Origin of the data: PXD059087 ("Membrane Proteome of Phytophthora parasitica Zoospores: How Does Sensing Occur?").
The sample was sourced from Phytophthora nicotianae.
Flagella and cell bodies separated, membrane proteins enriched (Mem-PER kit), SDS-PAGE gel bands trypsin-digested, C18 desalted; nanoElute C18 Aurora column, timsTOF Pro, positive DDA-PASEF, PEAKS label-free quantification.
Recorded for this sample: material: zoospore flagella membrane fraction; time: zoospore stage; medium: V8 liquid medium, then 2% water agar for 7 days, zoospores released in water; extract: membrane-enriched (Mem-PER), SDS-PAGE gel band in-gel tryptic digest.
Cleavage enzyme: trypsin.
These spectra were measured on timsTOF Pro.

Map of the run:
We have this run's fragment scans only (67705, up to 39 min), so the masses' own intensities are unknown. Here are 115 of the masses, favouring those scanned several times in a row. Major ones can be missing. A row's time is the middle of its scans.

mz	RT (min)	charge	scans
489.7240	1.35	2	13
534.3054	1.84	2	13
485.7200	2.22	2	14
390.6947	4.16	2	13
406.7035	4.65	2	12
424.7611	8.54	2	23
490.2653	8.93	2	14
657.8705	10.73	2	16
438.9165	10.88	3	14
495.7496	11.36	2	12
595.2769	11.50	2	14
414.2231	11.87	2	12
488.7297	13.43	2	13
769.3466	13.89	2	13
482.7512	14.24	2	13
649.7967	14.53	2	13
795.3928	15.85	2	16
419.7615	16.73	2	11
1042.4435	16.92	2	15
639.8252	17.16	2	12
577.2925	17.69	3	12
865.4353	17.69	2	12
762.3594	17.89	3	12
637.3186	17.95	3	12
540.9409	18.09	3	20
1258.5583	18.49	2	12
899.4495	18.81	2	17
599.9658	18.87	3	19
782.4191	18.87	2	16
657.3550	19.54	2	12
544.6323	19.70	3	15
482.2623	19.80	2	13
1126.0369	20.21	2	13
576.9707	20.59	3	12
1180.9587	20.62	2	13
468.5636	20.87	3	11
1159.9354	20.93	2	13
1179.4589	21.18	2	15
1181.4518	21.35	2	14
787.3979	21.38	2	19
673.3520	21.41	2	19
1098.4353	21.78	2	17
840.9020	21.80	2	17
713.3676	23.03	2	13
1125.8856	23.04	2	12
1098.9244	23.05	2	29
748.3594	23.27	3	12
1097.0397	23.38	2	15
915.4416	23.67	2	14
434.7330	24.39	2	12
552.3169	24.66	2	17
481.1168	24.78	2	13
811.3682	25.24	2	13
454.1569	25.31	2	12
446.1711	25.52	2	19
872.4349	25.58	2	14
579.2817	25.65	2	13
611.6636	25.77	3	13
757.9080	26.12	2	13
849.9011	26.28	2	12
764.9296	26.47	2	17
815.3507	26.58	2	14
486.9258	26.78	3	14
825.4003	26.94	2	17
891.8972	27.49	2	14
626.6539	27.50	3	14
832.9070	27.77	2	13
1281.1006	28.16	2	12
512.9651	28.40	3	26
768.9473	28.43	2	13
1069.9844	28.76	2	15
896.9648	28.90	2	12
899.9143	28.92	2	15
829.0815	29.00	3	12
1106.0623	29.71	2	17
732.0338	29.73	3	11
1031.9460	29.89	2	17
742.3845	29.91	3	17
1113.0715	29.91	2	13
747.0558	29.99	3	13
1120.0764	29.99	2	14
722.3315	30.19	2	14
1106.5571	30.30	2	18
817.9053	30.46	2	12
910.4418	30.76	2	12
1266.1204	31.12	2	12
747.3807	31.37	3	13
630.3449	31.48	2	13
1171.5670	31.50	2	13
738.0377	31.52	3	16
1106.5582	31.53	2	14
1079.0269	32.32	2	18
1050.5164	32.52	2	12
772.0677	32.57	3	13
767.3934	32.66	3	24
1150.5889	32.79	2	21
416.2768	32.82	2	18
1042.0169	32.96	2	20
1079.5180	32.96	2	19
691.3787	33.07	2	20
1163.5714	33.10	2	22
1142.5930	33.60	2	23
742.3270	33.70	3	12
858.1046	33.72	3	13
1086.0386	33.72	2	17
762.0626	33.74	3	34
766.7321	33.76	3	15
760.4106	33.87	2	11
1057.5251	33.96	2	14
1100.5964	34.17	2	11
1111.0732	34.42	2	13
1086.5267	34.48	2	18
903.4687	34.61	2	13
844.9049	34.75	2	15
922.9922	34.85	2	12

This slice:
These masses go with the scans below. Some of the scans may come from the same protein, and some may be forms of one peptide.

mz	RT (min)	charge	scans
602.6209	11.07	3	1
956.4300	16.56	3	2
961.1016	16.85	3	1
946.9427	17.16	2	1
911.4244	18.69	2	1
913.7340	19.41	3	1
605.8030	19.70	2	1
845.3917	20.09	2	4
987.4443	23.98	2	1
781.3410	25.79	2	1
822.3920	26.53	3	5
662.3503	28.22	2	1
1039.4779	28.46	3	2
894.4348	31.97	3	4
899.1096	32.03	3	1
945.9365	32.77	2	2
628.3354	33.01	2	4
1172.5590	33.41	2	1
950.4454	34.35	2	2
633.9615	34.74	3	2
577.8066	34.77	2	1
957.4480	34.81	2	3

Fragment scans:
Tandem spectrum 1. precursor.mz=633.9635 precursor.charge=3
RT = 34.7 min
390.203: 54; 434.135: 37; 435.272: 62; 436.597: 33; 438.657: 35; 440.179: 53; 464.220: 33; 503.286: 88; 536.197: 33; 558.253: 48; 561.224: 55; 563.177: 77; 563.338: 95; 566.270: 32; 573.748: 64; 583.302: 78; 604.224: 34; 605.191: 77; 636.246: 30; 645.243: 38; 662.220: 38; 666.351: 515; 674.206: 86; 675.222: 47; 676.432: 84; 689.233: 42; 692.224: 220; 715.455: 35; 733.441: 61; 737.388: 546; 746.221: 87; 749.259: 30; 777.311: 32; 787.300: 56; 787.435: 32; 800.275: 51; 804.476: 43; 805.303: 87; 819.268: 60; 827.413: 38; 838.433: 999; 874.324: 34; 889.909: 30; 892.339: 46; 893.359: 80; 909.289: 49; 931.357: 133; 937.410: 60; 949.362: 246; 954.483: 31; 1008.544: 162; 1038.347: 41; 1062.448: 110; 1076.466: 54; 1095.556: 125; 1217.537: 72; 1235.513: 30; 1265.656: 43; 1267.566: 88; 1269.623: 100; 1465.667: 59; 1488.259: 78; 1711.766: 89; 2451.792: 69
Peak labels:
390.203  y4
503.286  y5
666.351  y6
737.388  y7
838.433  y8
1008.544  y10
434.135  b4
563.177  b5
692.224  b6
805.303  b7
892.339  b8
949.362  b9
1062.448  b10
674.206  b6-H2O
787.300  b7-H2O
874.324  b8-H2O
931.357  b9-H2O
777.311  a7
Assignment: SC[Carbamidomethyl]ADEELSGITAYLADGK - 99%
From: Uncharacterized protein (AM587_10004340, A0A0W8CW84)

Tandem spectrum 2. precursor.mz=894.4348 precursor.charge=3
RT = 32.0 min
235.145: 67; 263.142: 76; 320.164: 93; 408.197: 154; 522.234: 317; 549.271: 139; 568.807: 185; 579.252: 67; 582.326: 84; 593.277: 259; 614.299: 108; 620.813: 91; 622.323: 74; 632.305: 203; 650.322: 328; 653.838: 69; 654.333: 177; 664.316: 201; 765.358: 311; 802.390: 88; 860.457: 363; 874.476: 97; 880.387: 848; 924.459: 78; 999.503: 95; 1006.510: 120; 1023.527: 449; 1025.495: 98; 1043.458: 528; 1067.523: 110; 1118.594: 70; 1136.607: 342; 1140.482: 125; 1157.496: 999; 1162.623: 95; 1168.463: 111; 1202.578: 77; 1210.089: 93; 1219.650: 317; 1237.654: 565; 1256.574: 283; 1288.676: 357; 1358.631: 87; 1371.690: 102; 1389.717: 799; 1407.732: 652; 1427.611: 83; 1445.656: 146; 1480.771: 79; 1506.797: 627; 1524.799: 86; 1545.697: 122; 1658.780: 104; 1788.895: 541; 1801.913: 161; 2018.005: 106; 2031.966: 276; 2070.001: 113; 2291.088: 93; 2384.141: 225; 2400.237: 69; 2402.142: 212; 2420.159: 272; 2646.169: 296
Peak labels:
408.197  y3
522.234  y4
593.277  y5
664.316  y6
765.358  y7
880.387  y8
1043.458  y9
1157.496  y10
579.252  y10++
1256.574  y11
1545.697  y14
1658.780  y15
2031.966  y18
2291.088  y21
1210.089  y23++
263.142  b2
320.164  b3
549.271  b6
650.322  b7
860.457  b9
1023.527  b10
1136.607  b11
1237.654  b12
1524.799  b15
1801.913  b17
2018.005  b19
1140.482  y10-NH3
1427.611  y13-NH3
2402.142  y23-NH3
632.305  b7-H2O
1118.594  b11-H2O
1219.650  b12-H2O
1407.732  b14-H2O
1506.797  b15-H2O
235.145  a2
622.323  a7
Assignment: VYGAGTTPLYLTSTVNYDTAANTC[Carbamidomethyl]K - 99%
From: Uncharacterized protein (AM587_10004340, A0A0W8CW84)

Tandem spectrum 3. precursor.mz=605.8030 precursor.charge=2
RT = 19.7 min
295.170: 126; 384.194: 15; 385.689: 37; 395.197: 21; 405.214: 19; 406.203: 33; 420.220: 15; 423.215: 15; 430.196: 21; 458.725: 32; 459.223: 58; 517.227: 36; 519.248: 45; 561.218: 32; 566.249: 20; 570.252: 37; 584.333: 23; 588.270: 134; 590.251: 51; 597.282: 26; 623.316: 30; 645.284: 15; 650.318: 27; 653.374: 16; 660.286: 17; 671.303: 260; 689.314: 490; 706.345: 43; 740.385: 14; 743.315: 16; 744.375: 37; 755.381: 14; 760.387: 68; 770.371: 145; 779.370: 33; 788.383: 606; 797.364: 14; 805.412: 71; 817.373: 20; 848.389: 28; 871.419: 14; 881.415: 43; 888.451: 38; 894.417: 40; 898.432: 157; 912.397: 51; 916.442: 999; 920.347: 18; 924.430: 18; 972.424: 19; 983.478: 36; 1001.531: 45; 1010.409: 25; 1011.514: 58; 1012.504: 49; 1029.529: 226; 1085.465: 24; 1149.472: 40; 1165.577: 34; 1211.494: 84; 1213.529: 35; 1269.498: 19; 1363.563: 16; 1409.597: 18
Peak labels:
295.170  y2
430.196  b4
517.227  b5
588.270  b6
689.314  b7
788.383  b8
916.442  b9
458.725  b9++
1029.529  b10
405.214  y3-H2O
406.203  y3-NH3
570.252  b6-H2O
671.303  b7-H2O
770.371  b8-H2O
385.689  b8-H2O++
898.432  b9-H2O
1011.514  b10-H2O
1012.504  b10-NH3
760.387  a8
888.451  a9
1001.531  a10
Assignment: KADDSATVQLY - 99%
From: Uncharacterized protein (AM587_10004340, A0A0W8CW84)

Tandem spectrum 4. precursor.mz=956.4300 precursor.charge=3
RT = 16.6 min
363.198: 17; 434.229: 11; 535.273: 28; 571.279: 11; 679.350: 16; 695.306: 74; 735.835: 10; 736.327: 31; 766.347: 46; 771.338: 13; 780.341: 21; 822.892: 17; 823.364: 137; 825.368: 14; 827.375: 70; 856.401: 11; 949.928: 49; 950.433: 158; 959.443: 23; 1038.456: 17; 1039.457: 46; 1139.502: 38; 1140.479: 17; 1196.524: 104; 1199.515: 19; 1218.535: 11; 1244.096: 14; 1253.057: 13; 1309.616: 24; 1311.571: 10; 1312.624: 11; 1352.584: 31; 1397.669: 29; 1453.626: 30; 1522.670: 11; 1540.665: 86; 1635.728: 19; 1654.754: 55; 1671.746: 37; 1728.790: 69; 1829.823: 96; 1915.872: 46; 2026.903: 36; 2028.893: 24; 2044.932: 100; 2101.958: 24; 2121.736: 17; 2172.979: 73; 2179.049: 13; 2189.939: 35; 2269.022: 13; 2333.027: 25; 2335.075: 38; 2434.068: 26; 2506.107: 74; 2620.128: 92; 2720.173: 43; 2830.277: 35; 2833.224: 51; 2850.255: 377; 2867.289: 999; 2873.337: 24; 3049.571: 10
Peak labels:
434.229  y4
535.273  y5
695.306  y6
766.347  y7
823.364  y8
1038.456  y10
1139.502  y11
1196.524  y12
1309.616  y13
2189.939  y22
1039.457  b10
736.327  b14++
1671.746  b16
1728.790  b17
1829.823  b18
2044.932  b20
2101.958  b21
2172.979  b22
2333.027  b23
2434.068  b24
1253.057  b25++
2620.128  b26
1352.584  b13-H2O
1453.626  b14-H2O
1540.665  b15-H2O
771.338  b15-NH3++
1654.754  b16-NH3
827.375  b16-H2O++
949.928  b19-H2O++
2026.903  b20-H2O
950.433  precursor-H2O+++
2867.289  precursor
Assignment: KYTDGIC[Carbamidomethyl]GSGETTTSLGTSQGAC[Carbamidomethyl]TADTK - 99%
From: Uncharacterized protein (AM587_10004340, A0A0W8CW84)

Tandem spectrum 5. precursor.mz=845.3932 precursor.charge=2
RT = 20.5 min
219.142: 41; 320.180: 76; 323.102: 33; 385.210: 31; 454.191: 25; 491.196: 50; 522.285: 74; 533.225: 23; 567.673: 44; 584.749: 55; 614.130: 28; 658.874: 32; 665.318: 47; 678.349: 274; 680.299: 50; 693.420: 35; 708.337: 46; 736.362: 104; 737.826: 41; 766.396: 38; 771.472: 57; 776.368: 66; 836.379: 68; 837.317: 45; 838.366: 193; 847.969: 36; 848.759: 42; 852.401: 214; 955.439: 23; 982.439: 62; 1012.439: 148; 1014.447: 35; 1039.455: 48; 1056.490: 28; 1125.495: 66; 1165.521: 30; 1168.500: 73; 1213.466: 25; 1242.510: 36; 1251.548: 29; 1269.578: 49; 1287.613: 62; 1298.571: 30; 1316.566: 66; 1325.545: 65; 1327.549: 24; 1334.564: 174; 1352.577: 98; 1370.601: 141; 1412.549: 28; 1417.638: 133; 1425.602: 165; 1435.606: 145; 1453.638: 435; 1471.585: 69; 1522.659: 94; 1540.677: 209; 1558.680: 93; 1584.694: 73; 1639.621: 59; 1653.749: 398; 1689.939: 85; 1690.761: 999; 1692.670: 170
Peak labels:
320.180  y3
522.285  y5
708.337  y7
852.401  y9
1012.439  y10
1125.495  y11
678.349  b6
838.366  b7
982.439  b9
1039.455  b10
1168.500  b11
584.749  b11++
1370.601  b13
1558.680  b15
1251.548  b12-H2O
1352.577  b13-H2O
1453.638  b14-H2O
1540.677  b15-H2O
836.379  precursor-H2O++
Assignment: KYTDGIC[Carbamidomethyl]GSGETTTSL - 99%
From: Uncharacterized protein (AM587_10004340, A0A0W8CW84)

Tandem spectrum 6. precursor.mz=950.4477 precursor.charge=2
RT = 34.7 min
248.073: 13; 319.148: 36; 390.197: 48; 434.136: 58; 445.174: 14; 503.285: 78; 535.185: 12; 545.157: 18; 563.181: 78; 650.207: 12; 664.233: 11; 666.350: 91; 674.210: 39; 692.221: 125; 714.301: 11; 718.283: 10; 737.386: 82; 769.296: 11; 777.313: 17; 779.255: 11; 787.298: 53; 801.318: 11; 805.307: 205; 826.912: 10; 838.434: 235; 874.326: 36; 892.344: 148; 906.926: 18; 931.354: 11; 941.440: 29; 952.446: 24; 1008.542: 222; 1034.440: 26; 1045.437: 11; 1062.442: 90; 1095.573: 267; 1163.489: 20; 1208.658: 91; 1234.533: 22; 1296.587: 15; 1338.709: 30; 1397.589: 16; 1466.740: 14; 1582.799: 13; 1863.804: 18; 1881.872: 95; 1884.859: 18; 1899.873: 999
Same neutral mass as scan 1, at another charge and at about the same time. Recurring here: scan 1's b8, b10, y4, y5, y6, y7, y8 and y10.
Peak labels:
390.197  y4
503.285  y5
666.350  y6
737.386  y7
838.434  y8
1008.542  y10
1095.573  y11
1208.658  y12
1466.740  y14
826.912  y16++
906.926  y17++
248.073  b2
434.136  b4
563.181  b5
692.221  b6
805.307  b7
892.344  b8
1062.442  b10
1163.489  b11
1234.533  b12
1397.589  b13
674.210  b6-H2O
787.298  b7-H2O
874.326  b8-H2O
931.354  b9-H2O
535.185  a5
777.313  a7
941.440  precursor-H2O++
1899.873  precursor
Assignment: SC[Carbamidomethyl]ADEELSGITAYLADGK - 90%
From: Uncharacterized protein (AM587_10004340, A0A0W8CW84)

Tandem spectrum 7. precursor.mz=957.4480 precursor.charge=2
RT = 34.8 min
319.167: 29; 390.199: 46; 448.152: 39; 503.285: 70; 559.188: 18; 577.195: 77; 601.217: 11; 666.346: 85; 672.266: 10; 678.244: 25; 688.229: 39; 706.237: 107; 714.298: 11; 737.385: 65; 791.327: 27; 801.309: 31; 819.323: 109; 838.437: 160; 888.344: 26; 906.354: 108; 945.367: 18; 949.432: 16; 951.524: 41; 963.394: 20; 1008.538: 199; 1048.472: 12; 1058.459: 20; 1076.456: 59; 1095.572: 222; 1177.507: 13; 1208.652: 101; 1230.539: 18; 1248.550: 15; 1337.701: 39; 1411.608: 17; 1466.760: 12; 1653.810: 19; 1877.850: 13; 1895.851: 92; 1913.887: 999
Relative to scan 6, this peptide measures about 14.00 Da heavier. The peaks in common include scan 6's y4, y5, y6, y7, y8, y10, y11 and y12. Shifted by that mass: scan 6's b5 to 577.195, b6 to 706.237, b7 to 819.323, b8 to 906.354, b10 to 1076.456.
Peak labels:
390.199  y4
503.285  y5
666.346  y6
737.385  y7
838.437  y8
951.524  y9
1008.538  y10
1095.572  y11
1208.652  y12
1337.701  y13
448.152  b4
577.195  b5
706.237  b6
819.323  b7
906.354  b8
1076.456  b10
1177.507  b11
1248.550  b12
1411.608  b13
559.188  b5-H2O
688.229  b6-H2O
801.309  b7-H2O
888.344  b8-H2O
945.367  b9-H2O
1058.459  b10-H2O
1230.539  b12-H2O
678.244  a6
791.327  a7
1048.472  a10
1913.887  precursor
Assignment: SC[Propionamide]ADEELSGITAYLADGK - 70%
From: Uncharacterized protein (AM587_10004340, A0A0W8CW84), if the peptide is right

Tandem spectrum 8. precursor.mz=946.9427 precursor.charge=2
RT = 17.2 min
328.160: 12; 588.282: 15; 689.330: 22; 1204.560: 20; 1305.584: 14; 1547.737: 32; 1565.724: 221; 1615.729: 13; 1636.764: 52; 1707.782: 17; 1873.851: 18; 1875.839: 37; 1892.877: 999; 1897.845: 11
Peak labels:
1204.560  y11
1565.724  y14
1636.764  y15
328.160  b4
588.282  b6
689.330  b7
1892.877  precursor
Assignment: GQAAPYTGTSC[Carbamidomethyl]SSTLTYK - 90%
From: Uncharacterized protein (AM587_10004340, A0A0W8CW84)

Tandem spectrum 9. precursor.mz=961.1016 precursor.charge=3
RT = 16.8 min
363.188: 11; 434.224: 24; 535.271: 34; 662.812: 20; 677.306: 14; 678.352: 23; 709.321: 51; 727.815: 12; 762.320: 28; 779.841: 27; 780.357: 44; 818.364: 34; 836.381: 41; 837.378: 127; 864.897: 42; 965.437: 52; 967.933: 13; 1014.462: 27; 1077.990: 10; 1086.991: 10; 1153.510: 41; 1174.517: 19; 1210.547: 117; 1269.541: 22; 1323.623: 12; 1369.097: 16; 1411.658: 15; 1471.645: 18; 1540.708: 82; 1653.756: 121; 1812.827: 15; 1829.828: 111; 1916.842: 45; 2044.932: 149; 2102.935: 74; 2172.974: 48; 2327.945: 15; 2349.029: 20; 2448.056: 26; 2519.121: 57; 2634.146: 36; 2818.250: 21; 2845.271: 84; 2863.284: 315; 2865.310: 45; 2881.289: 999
Compared with scan 4, this peptide measures about 14.01 Da heavier. Recurring here: that scan's b18, b20, b22, y4 and y5. Moved by the same mass: that scan's b24 to 2448.056, b26 to 2634.146, y6 to 709.321, y7 to 780.357, y8 to 837.378.
Peak labels:
363.188  y3
434.224  y4
535.271  y5
709.321  y6
780.357  y7
837.378  y8
965.437  y9
1153.510  y11
1210.547  y12
1323.623  y13
678.352  b6
1269.541  b12
1471.645  b14
779.841  b15++
836.381  b16++
864.897  b17++
1829.828  b18
1916.842  b19
2044.932  b20
2172.974  b22
1086.991  b22++
2448.056  b24
2519.121  b25
2634.146  b26
727.815  b14-NH3++
1653.756  b16-H2O
1014.462  b20-NH3++
1077.990  b22-H2O++
2881.289  precursor
Assignment: KYTDGIC[Carbamidomethyl]GSGETTTSLGTSQGAC[Propionamide]TADTK - 90%
From: Uncharacterized protein (AM587_10004340, A0A0W8CW84)

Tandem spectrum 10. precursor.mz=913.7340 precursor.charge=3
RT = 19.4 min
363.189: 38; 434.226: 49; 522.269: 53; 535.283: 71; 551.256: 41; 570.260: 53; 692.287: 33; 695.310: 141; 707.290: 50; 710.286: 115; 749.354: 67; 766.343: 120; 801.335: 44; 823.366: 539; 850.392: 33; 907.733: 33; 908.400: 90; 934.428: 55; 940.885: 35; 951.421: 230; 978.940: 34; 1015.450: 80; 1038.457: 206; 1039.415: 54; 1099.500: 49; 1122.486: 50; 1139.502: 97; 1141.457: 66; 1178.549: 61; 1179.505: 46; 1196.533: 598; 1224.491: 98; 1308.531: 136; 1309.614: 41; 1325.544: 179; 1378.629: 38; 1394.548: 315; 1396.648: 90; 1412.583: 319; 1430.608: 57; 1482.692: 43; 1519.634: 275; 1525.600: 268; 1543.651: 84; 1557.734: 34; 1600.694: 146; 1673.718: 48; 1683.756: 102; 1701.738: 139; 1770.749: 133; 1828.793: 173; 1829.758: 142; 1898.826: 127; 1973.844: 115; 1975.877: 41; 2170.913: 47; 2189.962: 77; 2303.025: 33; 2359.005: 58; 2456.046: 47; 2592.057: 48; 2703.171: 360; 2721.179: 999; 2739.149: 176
Against scan 4, the neutral mass is about 128.09 Da lighter. Recurring here: scan 4's y6, y7, y8, y10, y11, y12, y13 and y22. Shifted by that mass: that scan's b16 to 1543.651 (b15 here), b17 to 1600.694 (b16 here), b18 to 1701.738 (b17 here), b21 to 1973.844 (b20 here).
Peak labels:
363.189  y3
434.226  y4
535.283  y5
695.310  y6
766.343  y7
823.366  y8
951.421  y9
1038.457  y10
1139.502  y11
570.260  y11++
1196.533  y12
1309.614  y13
1396.648  y14
749.354  y15++
850.392  y17++
1828.793  y18
1015.450  y21++
2189.962  y22
2303.025  y23
710.286  b6
1141.457  b11
1430.608  b14
1543.651  b15
1600.694  b16
1701.738  b17
1973.844  b20
1122.486  y11-NH3
1179.505  y12-NH3
1378.629  y14-H2O
934.428  y19-H2O++
692.287  b6-H2O
1224.491  b12-H2O
1325.544  b13-H2O
1412.583  b14-H2O
1683.756  b17-H2O
1770.749  b18-H2O
1898.826  b19-H2O
2359.005  b24-H2O
907.733  precursor-H2O+++
Assignment: YTDGIC[Carbamidomethyl]GSGETTTSLGTSQGAC[Carbamidomethyl]TADTK - 99%
From: Uncharacterized protein (AM587_10004340, A0A0W8CW84)

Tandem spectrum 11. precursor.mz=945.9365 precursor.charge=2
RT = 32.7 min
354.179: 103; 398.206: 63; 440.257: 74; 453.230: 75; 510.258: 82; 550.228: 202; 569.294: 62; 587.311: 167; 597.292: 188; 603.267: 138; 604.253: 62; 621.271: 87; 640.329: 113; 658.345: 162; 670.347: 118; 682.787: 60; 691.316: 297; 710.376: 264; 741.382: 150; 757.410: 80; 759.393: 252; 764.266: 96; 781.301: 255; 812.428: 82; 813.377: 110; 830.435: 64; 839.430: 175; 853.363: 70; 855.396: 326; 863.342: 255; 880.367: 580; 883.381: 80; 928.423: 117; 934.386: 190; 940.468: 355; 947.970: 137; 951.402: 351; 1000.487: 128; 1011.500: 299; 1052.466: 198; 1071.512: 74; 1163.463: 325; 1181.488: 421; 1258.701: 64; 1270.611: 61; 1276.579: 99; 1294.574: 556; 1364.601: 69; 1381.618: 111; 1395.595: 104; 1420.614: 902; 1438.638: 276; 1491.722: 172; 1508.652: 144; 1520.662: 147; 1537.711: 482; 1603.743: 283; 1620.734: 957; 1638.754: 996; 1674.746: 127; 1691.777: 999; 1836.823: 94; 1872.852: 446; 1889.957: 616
Peak labels:
453.230  y4
510.258  y5
597.292  y6
710.376  y7
839.430  y8
940.468  y9
1011.500  y10
1270.611  y12
550.228  b5
621.271  b6
781.301  b7
880.367  b8
951.402  b9
1052.466  b10
1181.488  b11
1294.574  b12
1381.618  b13
1438.638  b14
1537.711  b15
1638.754  b16
603.267  b6-H2O
764.266  b7-NH3
863.342  b8-NH3
934.386  b9-NH3
1163.463  b11-H2O
1276.579  b12-H2O
1364.601  b13-NH3
1420.614  b14-H2O
1520.662  b15-NH3
1620.734  b16-H2O
1691.777  b17-H2O
Assignment: YNSGQAC[Carbamidomethyl]VATELSGVTAY - 99%
From: Uncharacterized protein (AM587_10004340, A0A0W8CW84)

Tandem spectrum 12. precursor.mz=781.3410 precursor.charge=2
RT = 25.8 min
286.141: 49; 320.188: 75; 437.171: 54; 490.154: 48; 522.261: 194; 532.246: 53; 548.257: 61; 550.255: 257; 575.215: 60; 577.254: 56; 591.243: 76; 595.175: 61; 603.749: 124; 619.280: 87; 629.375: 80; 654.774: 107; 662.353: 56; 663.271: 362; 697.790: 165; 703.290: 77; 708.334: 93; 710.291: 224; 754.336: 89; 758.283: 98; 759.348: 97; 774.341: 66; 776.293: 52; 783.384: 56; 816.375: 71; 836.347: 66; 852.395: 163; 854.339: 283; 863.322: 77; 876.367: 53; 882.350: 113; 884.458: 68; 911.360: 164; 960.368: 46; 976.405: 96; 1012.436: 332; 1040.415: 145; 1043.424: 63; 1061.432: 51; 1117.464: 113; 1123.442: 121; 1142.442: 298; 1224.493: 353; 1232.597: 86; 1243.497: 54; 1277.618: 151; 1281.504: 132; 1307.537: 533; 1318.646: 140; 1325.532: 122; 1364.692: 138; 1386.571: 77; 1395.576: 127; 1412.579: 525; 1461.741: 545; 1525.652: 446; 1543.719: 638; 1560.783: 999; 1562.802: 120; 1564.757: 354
Compared with scan 5, the neutral mass is about 128.10 Da lighter. Recurring here: scan 5's y3, y7, y9 and y10. Shifted by that mass: scan 5's b6 to 550.255 (b5 here), b9 to 854.339 (b8 here), b10 to 911.360 (b9 here), b11 to 1040.415 (b10 here).
Peak labels:
320.188  y3
708.334  y7
852.395  y9
1012.436  y10
437.171  b4
550.255  b5
710.291  b6
854.339  b8
911.360  b9
1040.415  b10
532.246  b5-H2O
836.347  b8-H2O
1123.442  b11-H2O
1224.493  b12-H2O
1325.532  b13-H2O
1412.579  b14-H2O
522.261  a5
286.141  int(DGI)
Assignment: YTDGIC[Carbamidomethyl]GSGETTTSL - 99%
From: Uncharacterized protein (AM587_10004340, A0A0W8CW84)

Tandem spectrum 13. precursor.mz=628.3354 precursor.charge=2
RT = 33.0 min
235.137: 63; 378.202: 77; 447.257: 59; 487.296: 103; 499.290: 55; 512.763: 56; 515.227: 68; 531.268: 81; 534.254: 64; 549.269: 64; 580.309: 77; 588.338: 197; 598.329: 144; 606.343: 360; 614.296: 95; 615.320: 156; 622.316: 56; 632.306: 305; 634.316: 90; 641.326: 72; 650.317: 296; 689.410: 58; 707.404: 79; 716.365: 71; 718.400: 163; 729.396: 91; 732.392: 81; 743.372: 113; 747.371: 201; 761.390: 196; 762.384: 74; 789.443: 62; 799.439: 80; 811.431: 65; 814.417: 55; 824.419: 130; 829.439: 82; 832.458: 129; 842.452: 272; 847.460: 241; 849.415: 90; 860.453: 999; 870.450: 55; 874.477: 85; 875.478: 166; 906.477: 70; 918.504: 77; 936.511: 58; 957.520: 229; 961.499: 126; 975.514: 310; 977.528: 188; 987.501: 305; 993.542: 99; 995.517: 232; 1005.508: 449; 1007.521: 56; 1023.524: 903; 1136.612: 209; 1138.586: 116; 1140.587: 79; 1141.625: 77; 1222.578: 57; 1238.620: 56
Against scan 2, this peptide measures about 1425.63 Da lighter. Recurring here: scan 2's b6, b7, b9, b10 and b11. Moved by the same mass: that scan's y18 to 606.343 (y5 here).
Peak labels:
606.343  y5
707.404  y6
936.511  y9
993.542  y10
549.269  b6
650.317  b7
747.371  b8
860.453  b9
1023.524  b10
1136.612  b11
378.202  y3-H2O
588.338  y5-H2O
847.460  y8-H2O
918.504  y9-H2O
975.514  y10-H2O
1138.586  y11-H2O
531.268  b6-H2O
632.306  b7-H2O
842.452  b9-H2O
1005.508  b10-H2O
832.458  a9
487.296  int(PLYL)
Assignment: VYGAGTTPLYLT - 99%
From: Uncharacterized protein (AM587_10004340, A0A0W8CW84)

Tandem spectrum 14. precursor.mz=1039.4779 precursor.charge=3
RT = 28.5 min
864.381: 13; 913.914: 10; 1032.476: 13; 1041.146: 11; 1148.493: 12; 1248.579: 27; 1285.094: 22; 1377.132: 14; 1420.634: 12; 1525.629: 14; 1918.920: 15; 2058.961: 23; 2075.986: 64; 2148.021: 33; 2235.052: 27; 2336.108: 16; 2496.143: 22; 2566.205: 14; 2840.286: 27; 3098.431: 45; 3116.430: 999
Peak labels:
1148.493  y11
1918.920  y19
2148.021  y22
2235.052  y23
2336.108  y24
2496.143  y25
1248.579  y25++
1377.132  y28++
2840.286  y29
1420.634  y29++
2058.961  y21-H2O
3116.430  precursor
Assignment: LYSDAAC[Carbamidomethyl]TSAGTLLTVSAADGSSHAC[Carbamidomethyl]VSDTK - 90%
From: Uncharacterized protein (AM587_10004340, A0A0W8CW84)

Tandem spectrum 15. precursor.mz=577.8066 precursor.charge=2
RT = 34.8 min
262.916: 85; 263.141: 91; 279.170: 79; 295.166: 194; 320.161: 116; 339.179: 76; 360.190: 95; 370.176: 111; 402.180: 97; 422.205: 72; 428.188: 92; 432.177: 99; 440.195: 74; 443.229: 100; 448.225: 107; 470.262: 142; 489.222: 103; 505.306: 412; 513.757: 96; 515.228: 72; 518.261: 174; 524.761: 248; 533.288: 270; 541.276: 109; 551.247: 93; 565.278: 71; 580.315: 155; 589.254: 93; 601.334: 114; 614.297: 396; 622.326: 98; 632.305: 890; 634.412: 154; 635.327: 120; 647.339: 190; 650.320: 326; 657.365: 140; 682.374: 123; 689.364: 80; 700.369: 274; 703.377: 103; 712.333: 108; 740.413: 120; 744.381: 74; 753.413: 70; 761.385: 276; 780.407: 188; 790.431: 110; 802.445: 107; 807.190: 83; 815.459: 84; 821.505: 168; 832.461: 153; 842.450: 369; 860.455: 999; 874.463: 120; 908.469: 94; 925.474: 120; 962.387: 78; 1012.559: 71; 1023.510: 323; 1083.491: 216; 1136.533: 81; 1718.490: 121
Relative to scan 13, this peptide measures about 101.06 Da lighter. Recurring here: that scan's b7, b9 and b10.
Peak labels:
295.166  y2
505.306  y4
263.141  b2
320.161  b3
448.225  b5
650.320  b7
860.455  b9
1023.510  b10
874.463  y9-H2O
632.305  b7-H2O
842.450  b9-H2O
622.326  a7
832.461  a9
Assignment: VYGAGTTPLYL - 99%
From: Uncharacterized protein (AM587_10004340, A0A0W8CW84)

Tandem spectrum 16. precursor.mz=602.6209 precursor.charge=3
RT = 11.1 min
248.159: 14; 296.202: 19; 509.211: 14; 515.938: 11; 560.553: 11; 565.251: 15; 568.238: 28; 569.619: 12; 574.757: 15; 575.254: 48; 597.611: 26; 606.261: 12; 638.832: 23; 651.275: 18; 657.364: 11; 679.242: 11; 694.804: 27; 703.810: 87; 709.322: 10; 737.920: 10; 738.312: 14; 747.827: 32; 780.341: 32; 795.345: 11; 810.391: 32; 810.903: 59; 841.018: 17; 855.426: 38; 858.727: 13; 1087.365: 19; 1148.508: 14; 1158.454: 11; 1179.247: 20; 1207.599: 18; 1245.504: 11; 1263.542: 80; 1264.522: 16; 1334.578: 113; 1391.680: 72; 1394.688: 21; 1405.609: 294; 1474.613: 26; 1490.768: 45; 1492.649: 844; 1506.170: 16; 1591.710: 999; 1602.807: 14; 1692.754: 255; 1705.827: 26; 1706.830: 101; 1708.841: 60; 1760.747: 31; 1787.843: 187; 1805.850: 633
Peak labels:
248.159  y2
709.322  y6
1148.508  y11
574.757  y11++
1263.542  y12
1334.578  y13
1405.609  y14
1492.649  y15
1591.710  y16
1692.754  y17
1245.504  y12-H2O
694.804  y14-NH3++
1474.613  y15-H2O
738.312  y15-NH3++
296.202  b3-H2O
1805.850  precursor
Assignment: LTVSAADGSSHAC[Carbamidomethyl]VSDTK - 99%
From: Uncharacterized protein (AM587_10004340, A0A0W8CW84)

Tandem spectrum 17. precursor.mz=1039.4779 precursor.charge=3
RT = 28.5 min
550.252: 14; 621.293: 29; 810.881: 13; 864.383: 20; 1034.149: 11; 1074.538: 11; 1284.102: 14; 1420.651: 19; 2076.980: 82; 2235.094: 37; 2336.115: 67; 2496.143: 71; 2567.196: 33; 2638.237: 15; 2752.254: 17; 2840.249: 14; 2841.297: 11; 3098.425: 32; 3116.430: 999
Same precursor as scan 14 and at about the same time. Recurring here: that scan's y23, y24, y25, y29 and y29++.
Peak labels:
2076.980  y21
1074.538  y22++
2235.094  y23
2336.115  y24
2496.143  y25
2567.196  y26
1284.102  y26++
2638.237  y27
2840.249  y29
1420.651  y29++
550.252  b5
621.293  b6
3116.430  precursor
Assignment: LYSDAAC[Carbamidomethyl]TSAGTLLTVSAADGSSHAC[Carbamidomethyl]VSDTK - 60%
From: Uncharacterized protein (AM587_10004340, A0A0W8CW84), if the peptide is right

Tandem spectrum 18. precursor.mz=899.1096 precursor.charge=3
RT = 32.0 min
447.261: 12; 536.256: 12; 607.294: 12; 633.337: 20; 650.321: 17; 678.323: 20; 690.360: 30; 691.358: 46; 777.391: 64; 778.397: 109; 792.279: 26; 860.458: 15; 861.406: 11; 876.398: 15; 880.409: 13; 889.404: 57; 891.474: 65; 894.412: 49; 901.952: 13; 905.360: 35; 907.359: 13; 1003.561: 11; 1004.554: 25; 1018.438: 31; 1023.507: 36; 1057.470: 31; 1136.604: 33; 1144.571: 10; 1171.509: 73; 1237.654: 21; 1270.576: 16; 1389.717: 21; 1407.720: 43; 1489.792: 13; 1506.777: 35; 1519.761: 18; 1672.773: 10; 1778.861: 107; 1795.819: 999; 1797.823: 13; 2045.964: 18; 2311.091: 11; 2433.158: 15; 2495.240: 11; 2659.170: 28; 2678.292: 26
Compared with scan 2, this peptide measures about 14.02 Da heavier. The peaks in common include scan 2's b7, b9, b10, b11 and b12. Shifted by that mass: that scan's y4 to 536.256, y5 to 607.294, y8 to 894.412, y9 to 1057.470, y10 to 1171.509.
Peak labels:
536.256  y4
607.294  y5
678.323  y6
894.412  y8
1057.470  y9
1171.509  y10
1270.576  y11
1672.773  y15
2045.964  y18
2433.158  y23
650.321  b7
860.458  b9
1023.507  b10
1136.604  b11
1237.654  b12
876.398  y8-H2O
1407.720  b14-H2O
1506.777  b15-H2O
Assignment: VYGAGTTPLYLTSTVNYDTAANTC[Propionamide]K - 70%
From: Uncharacterized protein (AM587_10004340, A0A0W8CW84), if the peptide is right

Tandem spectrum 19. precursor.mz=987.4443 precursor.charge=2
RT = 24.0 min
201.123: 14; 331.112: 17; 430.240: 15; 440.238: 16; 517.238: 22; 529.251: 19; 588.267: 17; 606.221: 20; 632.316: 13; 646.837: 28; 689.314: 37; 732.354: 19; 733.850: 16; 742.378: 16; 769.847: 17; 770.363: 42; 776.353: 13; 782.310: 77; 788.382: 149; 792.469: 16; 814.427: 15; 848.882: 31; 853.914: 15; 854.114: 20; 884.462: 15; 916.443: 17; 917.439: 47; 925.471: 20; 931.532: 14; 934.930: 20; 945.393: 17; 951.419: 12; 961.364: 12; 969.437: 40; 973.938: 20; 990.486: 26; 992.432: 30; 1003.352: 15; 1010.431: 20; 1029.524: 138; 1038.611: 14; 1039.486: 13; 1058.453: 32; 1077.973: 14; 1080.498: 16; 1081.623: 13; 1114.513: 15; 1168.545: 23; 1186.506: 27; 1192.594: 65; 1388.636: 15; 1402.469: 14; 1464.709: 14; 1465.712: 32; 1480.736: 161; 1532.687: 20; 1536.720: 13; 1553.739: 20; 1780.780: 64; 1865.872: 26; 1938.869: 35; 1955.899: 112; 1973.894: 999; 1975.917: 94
Relative to scan 3, the neutral mass is about 763.28 Da heavier. The peaks in common include scan 3's b6, b7, b8, b9 and b10. Moved by the same mass: that scan's y2 to 1058.453 (y10 here).
Peak labels:
782.310  y8
1058.453  y10
1186.506  y11
588.267  b6
689.314  b7
788.382  b8
916.443  b9
1029.524  b10
1192.594  b11
1536.720  b15
848.882  b16++
770.363  b8-H2O
1780.780  b17-NH3
1973.894  precursor
Assignment: KADDSATVQLYSDAAC[Carbamidomethyl]TSA - 90%
From: Uncharacterized protein (AM587_10004340, A0A0W8CW84)

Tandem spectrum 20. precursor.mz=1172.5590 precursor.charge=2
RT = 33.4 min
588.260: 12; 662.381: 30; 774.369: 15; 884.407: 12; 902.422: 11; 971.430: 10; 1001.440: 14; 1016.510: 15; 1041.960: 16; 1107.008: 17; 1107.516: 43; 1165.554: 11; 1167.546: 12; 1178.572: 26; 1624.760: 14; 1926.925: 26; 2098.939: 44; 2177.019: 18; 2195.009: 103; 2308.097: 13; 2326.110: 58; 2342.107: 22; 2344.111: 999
Peak labels:
662.381  y7
588.260  b6
774.369  b8
902.422  b9
1178.572  b11
971.430  b19++
1107.008  b22++
884.407  b9-H2O
1041.960  b21-NH3++
2195.009  b22-H2O
2344.111  precursor
1107.516  b22++ isotope
Assignment: KADDSASVQLYSDAAC[Carbamidomethyl]TSAGTLL - 90%
From: Uncharacterized protein (AM587_10004340, A0A0W8CW84)

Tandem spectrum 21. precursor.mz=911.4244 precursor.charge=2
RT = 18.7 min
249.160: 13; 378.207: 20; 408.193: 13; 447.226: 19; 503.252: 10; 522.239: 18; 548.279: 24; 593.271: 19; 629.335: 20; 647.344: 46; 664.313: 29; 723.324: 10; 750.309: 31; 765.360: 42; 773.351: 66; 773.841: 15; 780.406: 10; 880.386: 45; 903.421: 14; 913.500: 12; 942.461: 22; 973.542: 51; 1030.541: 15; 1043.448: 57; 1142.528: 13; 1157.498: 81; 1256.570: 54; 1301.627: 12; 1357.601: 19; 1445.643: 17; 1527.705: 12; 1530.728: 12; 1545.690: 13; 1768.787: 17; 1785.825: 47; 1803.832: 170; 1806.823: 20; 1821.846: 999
Compared with scan 2, this peptide measures about 859.45 Da lighter. Recurring here: that scan's y5, y6, y7, y8, y9, y10, y11 and y14. Shifted by that mass: that scan's b12 to 378.207 (b3 here), b17 to 942.461 (b8 here).
Peak labels:
408.193  y3
522.239  y4
593.271  y5
664.313  y6
765.360  y7
880.386  y8
1043.448  y9
1157.498  y10
1256.570  y11
1357.601  y12
1545.690  y14
773.351  y14++
378.207  b3
942.461  b8
447.226  b4-H2O
548.279  b5-H2O
647.344  b6-H2O
249.160  a2
1821.846  precursor
Assignment: YLTSTVNYDTAANTC[Carbamidomethyl]K - 99%
From: Uncharacterized protein (AM587_10004340, A0A0W8CW84)

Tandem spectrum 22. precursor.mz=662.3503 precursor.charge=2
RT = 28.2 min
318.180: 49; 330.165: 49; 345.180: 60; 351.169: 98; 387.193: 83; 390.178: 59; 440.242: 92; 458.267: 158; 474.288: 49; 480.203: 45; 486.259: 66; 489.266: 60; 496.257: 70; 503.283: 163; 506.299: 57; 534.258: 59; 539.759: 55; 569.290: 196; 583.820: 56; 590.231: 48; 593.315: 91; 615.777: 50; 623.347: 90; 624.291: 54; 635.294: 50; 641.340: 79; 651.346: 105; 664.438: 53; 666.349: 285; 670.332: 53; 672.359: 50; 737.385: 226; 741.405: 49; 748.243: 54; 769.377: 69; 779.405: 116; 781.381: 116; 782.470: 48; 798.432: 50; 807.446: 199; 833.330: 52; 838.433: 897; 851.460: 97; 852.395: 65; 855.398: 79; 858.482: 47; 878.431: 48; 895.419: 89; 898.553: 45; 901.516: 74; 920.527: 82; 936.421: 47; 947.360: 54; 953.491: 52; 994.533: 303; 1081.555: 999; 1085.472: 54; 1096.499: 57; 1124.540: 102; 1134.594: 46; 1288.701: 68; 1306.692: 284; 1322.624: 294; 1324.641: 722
Peak labels:
503.283  y5
666.349  y6
737.385  y7
838.433  y8
994.533  y10
1081.555  y11
330.165  b3
387.193  b4
486.259  b5
569.290  b6-H2O
345.180  int(SGVT)
Assignment: ELSGVTAYLADGK - 99%
From: Uncharacterized protein (AM587_10004340, A0A0W8CW84)

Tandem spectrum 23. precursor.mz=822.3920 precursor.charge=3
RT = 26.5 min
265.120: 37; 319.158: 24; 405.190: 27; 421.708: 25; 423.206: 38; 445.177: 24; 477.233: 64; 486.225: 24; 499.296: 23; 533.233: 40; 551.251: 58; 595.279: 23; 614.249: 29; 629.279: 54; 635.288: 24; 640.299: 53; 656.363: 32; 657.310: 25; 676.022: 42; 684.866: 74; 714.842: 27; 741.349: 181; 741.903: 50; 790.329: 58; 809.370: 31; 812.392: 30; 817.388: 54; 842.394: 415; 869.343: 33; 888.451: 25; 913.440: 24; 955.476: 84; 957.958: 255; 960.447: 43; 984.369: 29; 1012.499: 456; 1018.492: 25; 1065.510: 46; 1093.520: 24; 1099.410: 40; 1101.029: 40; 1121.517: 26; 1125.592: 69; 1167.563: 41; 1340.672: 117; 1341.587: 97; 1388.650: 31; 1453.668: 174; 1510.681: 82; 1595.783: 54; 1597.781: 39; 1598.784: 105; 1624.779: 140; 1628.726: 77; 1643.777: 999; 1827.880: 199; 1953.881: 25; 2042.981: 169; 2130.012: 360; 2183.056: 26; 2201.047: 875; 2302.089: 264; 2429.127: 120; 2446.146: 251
Peak labels:
319.158  y3
477.233  y5
640.299  y6
741.349  y7
842.394  y8
955.476  y9
1012.499  y10
1125.592  y11
1827.880  y17
957.958  y18++
2042.981  y19
2130.012  y20
1065.510  y20++
2201.047  y21
1101.029  y21++
2302.089  y22
265.120  b2
551.251  b5
869.343  b8
984.369  b9
1099.410  b10
614.249  b11++
1453.668  b13
1510.681  b14
812.392  b15++
913.440  b17++
2183.056  y21-H2O
533.233  b5-H2O
Assignment: YTASQSC[Carbamidomethyl]ADDKLLGITTYSADGK - 99%
From: Uncharacterized protein (AM587_10004340, A0A0W8CW84)

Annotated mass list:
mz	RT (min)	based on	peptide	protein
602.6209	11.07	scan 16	LTVSAADGSSHAC[Carbamidomethyl]VSDTK	Uncharacterized protein (A0A0W8CW84)
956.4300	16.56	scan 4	KYTDGIC[Carbamidomethyl]GSGETTTSLGTSQGAC[Carbamidomethyl]TADTK	Uncharacterized protein (A0A0W8CW84)
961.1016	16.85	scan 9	KYTDGIC[Carbamidomethyl]GSGETTTSLGTSQGAC[Propionamide]TADTK	Uncharacterized protein (A0A0W8CW84)
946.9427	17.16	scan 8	GQAAPYTGTSC[Carbamidomethyl]SSTLTYK	Uncharacterized protein (A0A0W8CW84)
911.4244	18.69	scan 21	YLTSTVNYDTAANTC[Carbamidomethyl]K	Uncharacterized protein (A0A0W8CW84)
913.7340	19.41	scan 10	YTDGIC[Carbamidomethyl]GSGETTTSLGTSQGAC[Carbamidomethyl]TADTK	Uncharacterized protein (A0A0W8CW84)
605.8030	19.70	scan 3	KADDSATVQLY	Uncharacterized protein (A0A0W8CW84)
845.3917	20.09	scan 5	KYTDGIC[Carbamidomethyl]GSGETTTSL	Uncharacterized protein (A0A0W8CW84)
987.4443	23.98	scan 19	KADDSATVQLYSDAAC[Carbamidomethyl]TSA	Uncharacterized protein (A0A0W8CW84)
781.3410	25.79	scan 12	YTDGIC[Carbamidomethyl]GSGETTTSL	Uncharacterized protein (A0A0W8CW84)
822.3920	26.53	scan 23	YTASQSC[Carbamidomethyl]ADDKLLGITTYSADGK	Uncharacterized protein (A0A0W8CW84)
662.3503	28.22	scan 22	ELSGVTAYLADGK	Uncharacterized protein (A0A0W8CW84)
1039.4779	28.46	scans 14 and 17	LYSDAAC[Carbamidomethyl]TSAGTLLTVSAADGSSHAC[Carbamidomethyl]VSDTK	Uncharacterized protein (A0A0W8CW84)
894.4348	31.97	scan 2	VYGAGTTPLYLTSTVNYDTAANTC[Carbamidomethyl]K	Uncharacterized protein (A0A0W8CW84)
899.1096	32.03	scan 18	VYGAGTTPLYLTSTVNYDTAANTC[Propionamide]K (uncertain)	Uncharacterized protein (A0A0W8CW84), if the peptide is right
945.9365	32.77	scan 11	YNSGQAC[Carbamidomethyl]VATELSGVTAY	Uncharacterized protein (A0A0W8CW84)
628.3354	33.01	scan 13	VYGAGTTPLYLT	Uncharacterized protein (A0A0W8CW84)
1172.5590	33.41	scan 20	KADDSASVQLYSDAAC[Carbamidomethyl]TSAGTLL	Uncharacterized protein (A0A0W8CW84)
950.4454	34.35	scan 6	SC[Carbamidomethyl]ADEELSGITAYLADGK	Uncharacterized protein (A0A0W8CW84)
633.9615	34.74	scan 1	SC[Carbamidomethyl]ADEELSGITAYLADGK	Uncharacterized protein (A0A0W8CW84)
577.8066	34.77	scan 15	VYGAGTTPLYL	Uncharacterized protein (A0A0W8CW84)
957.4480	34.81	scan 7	SC[Propionamide]ADEELSGITAYLADGK (uncertain)	Uncharacterized protein (A0A0W8CW84), if the peptide is right

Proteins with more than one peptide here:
- Scans 1, 2, 3, 4, 5, 6, 8, 9, 10, 11, 12, 13, 14, 15, 16, 19, 20, 21, 22 and 23: 18 peptides of Uncharacterized protein (AM587_10004340, A0A0W8CW84). These scans cover residues 149-200, 274-296, 311-329, 603-620, 644-696, 721-738 and 756-778 of its 3014 residues. Scans 7, 17 and 18 may belong here too.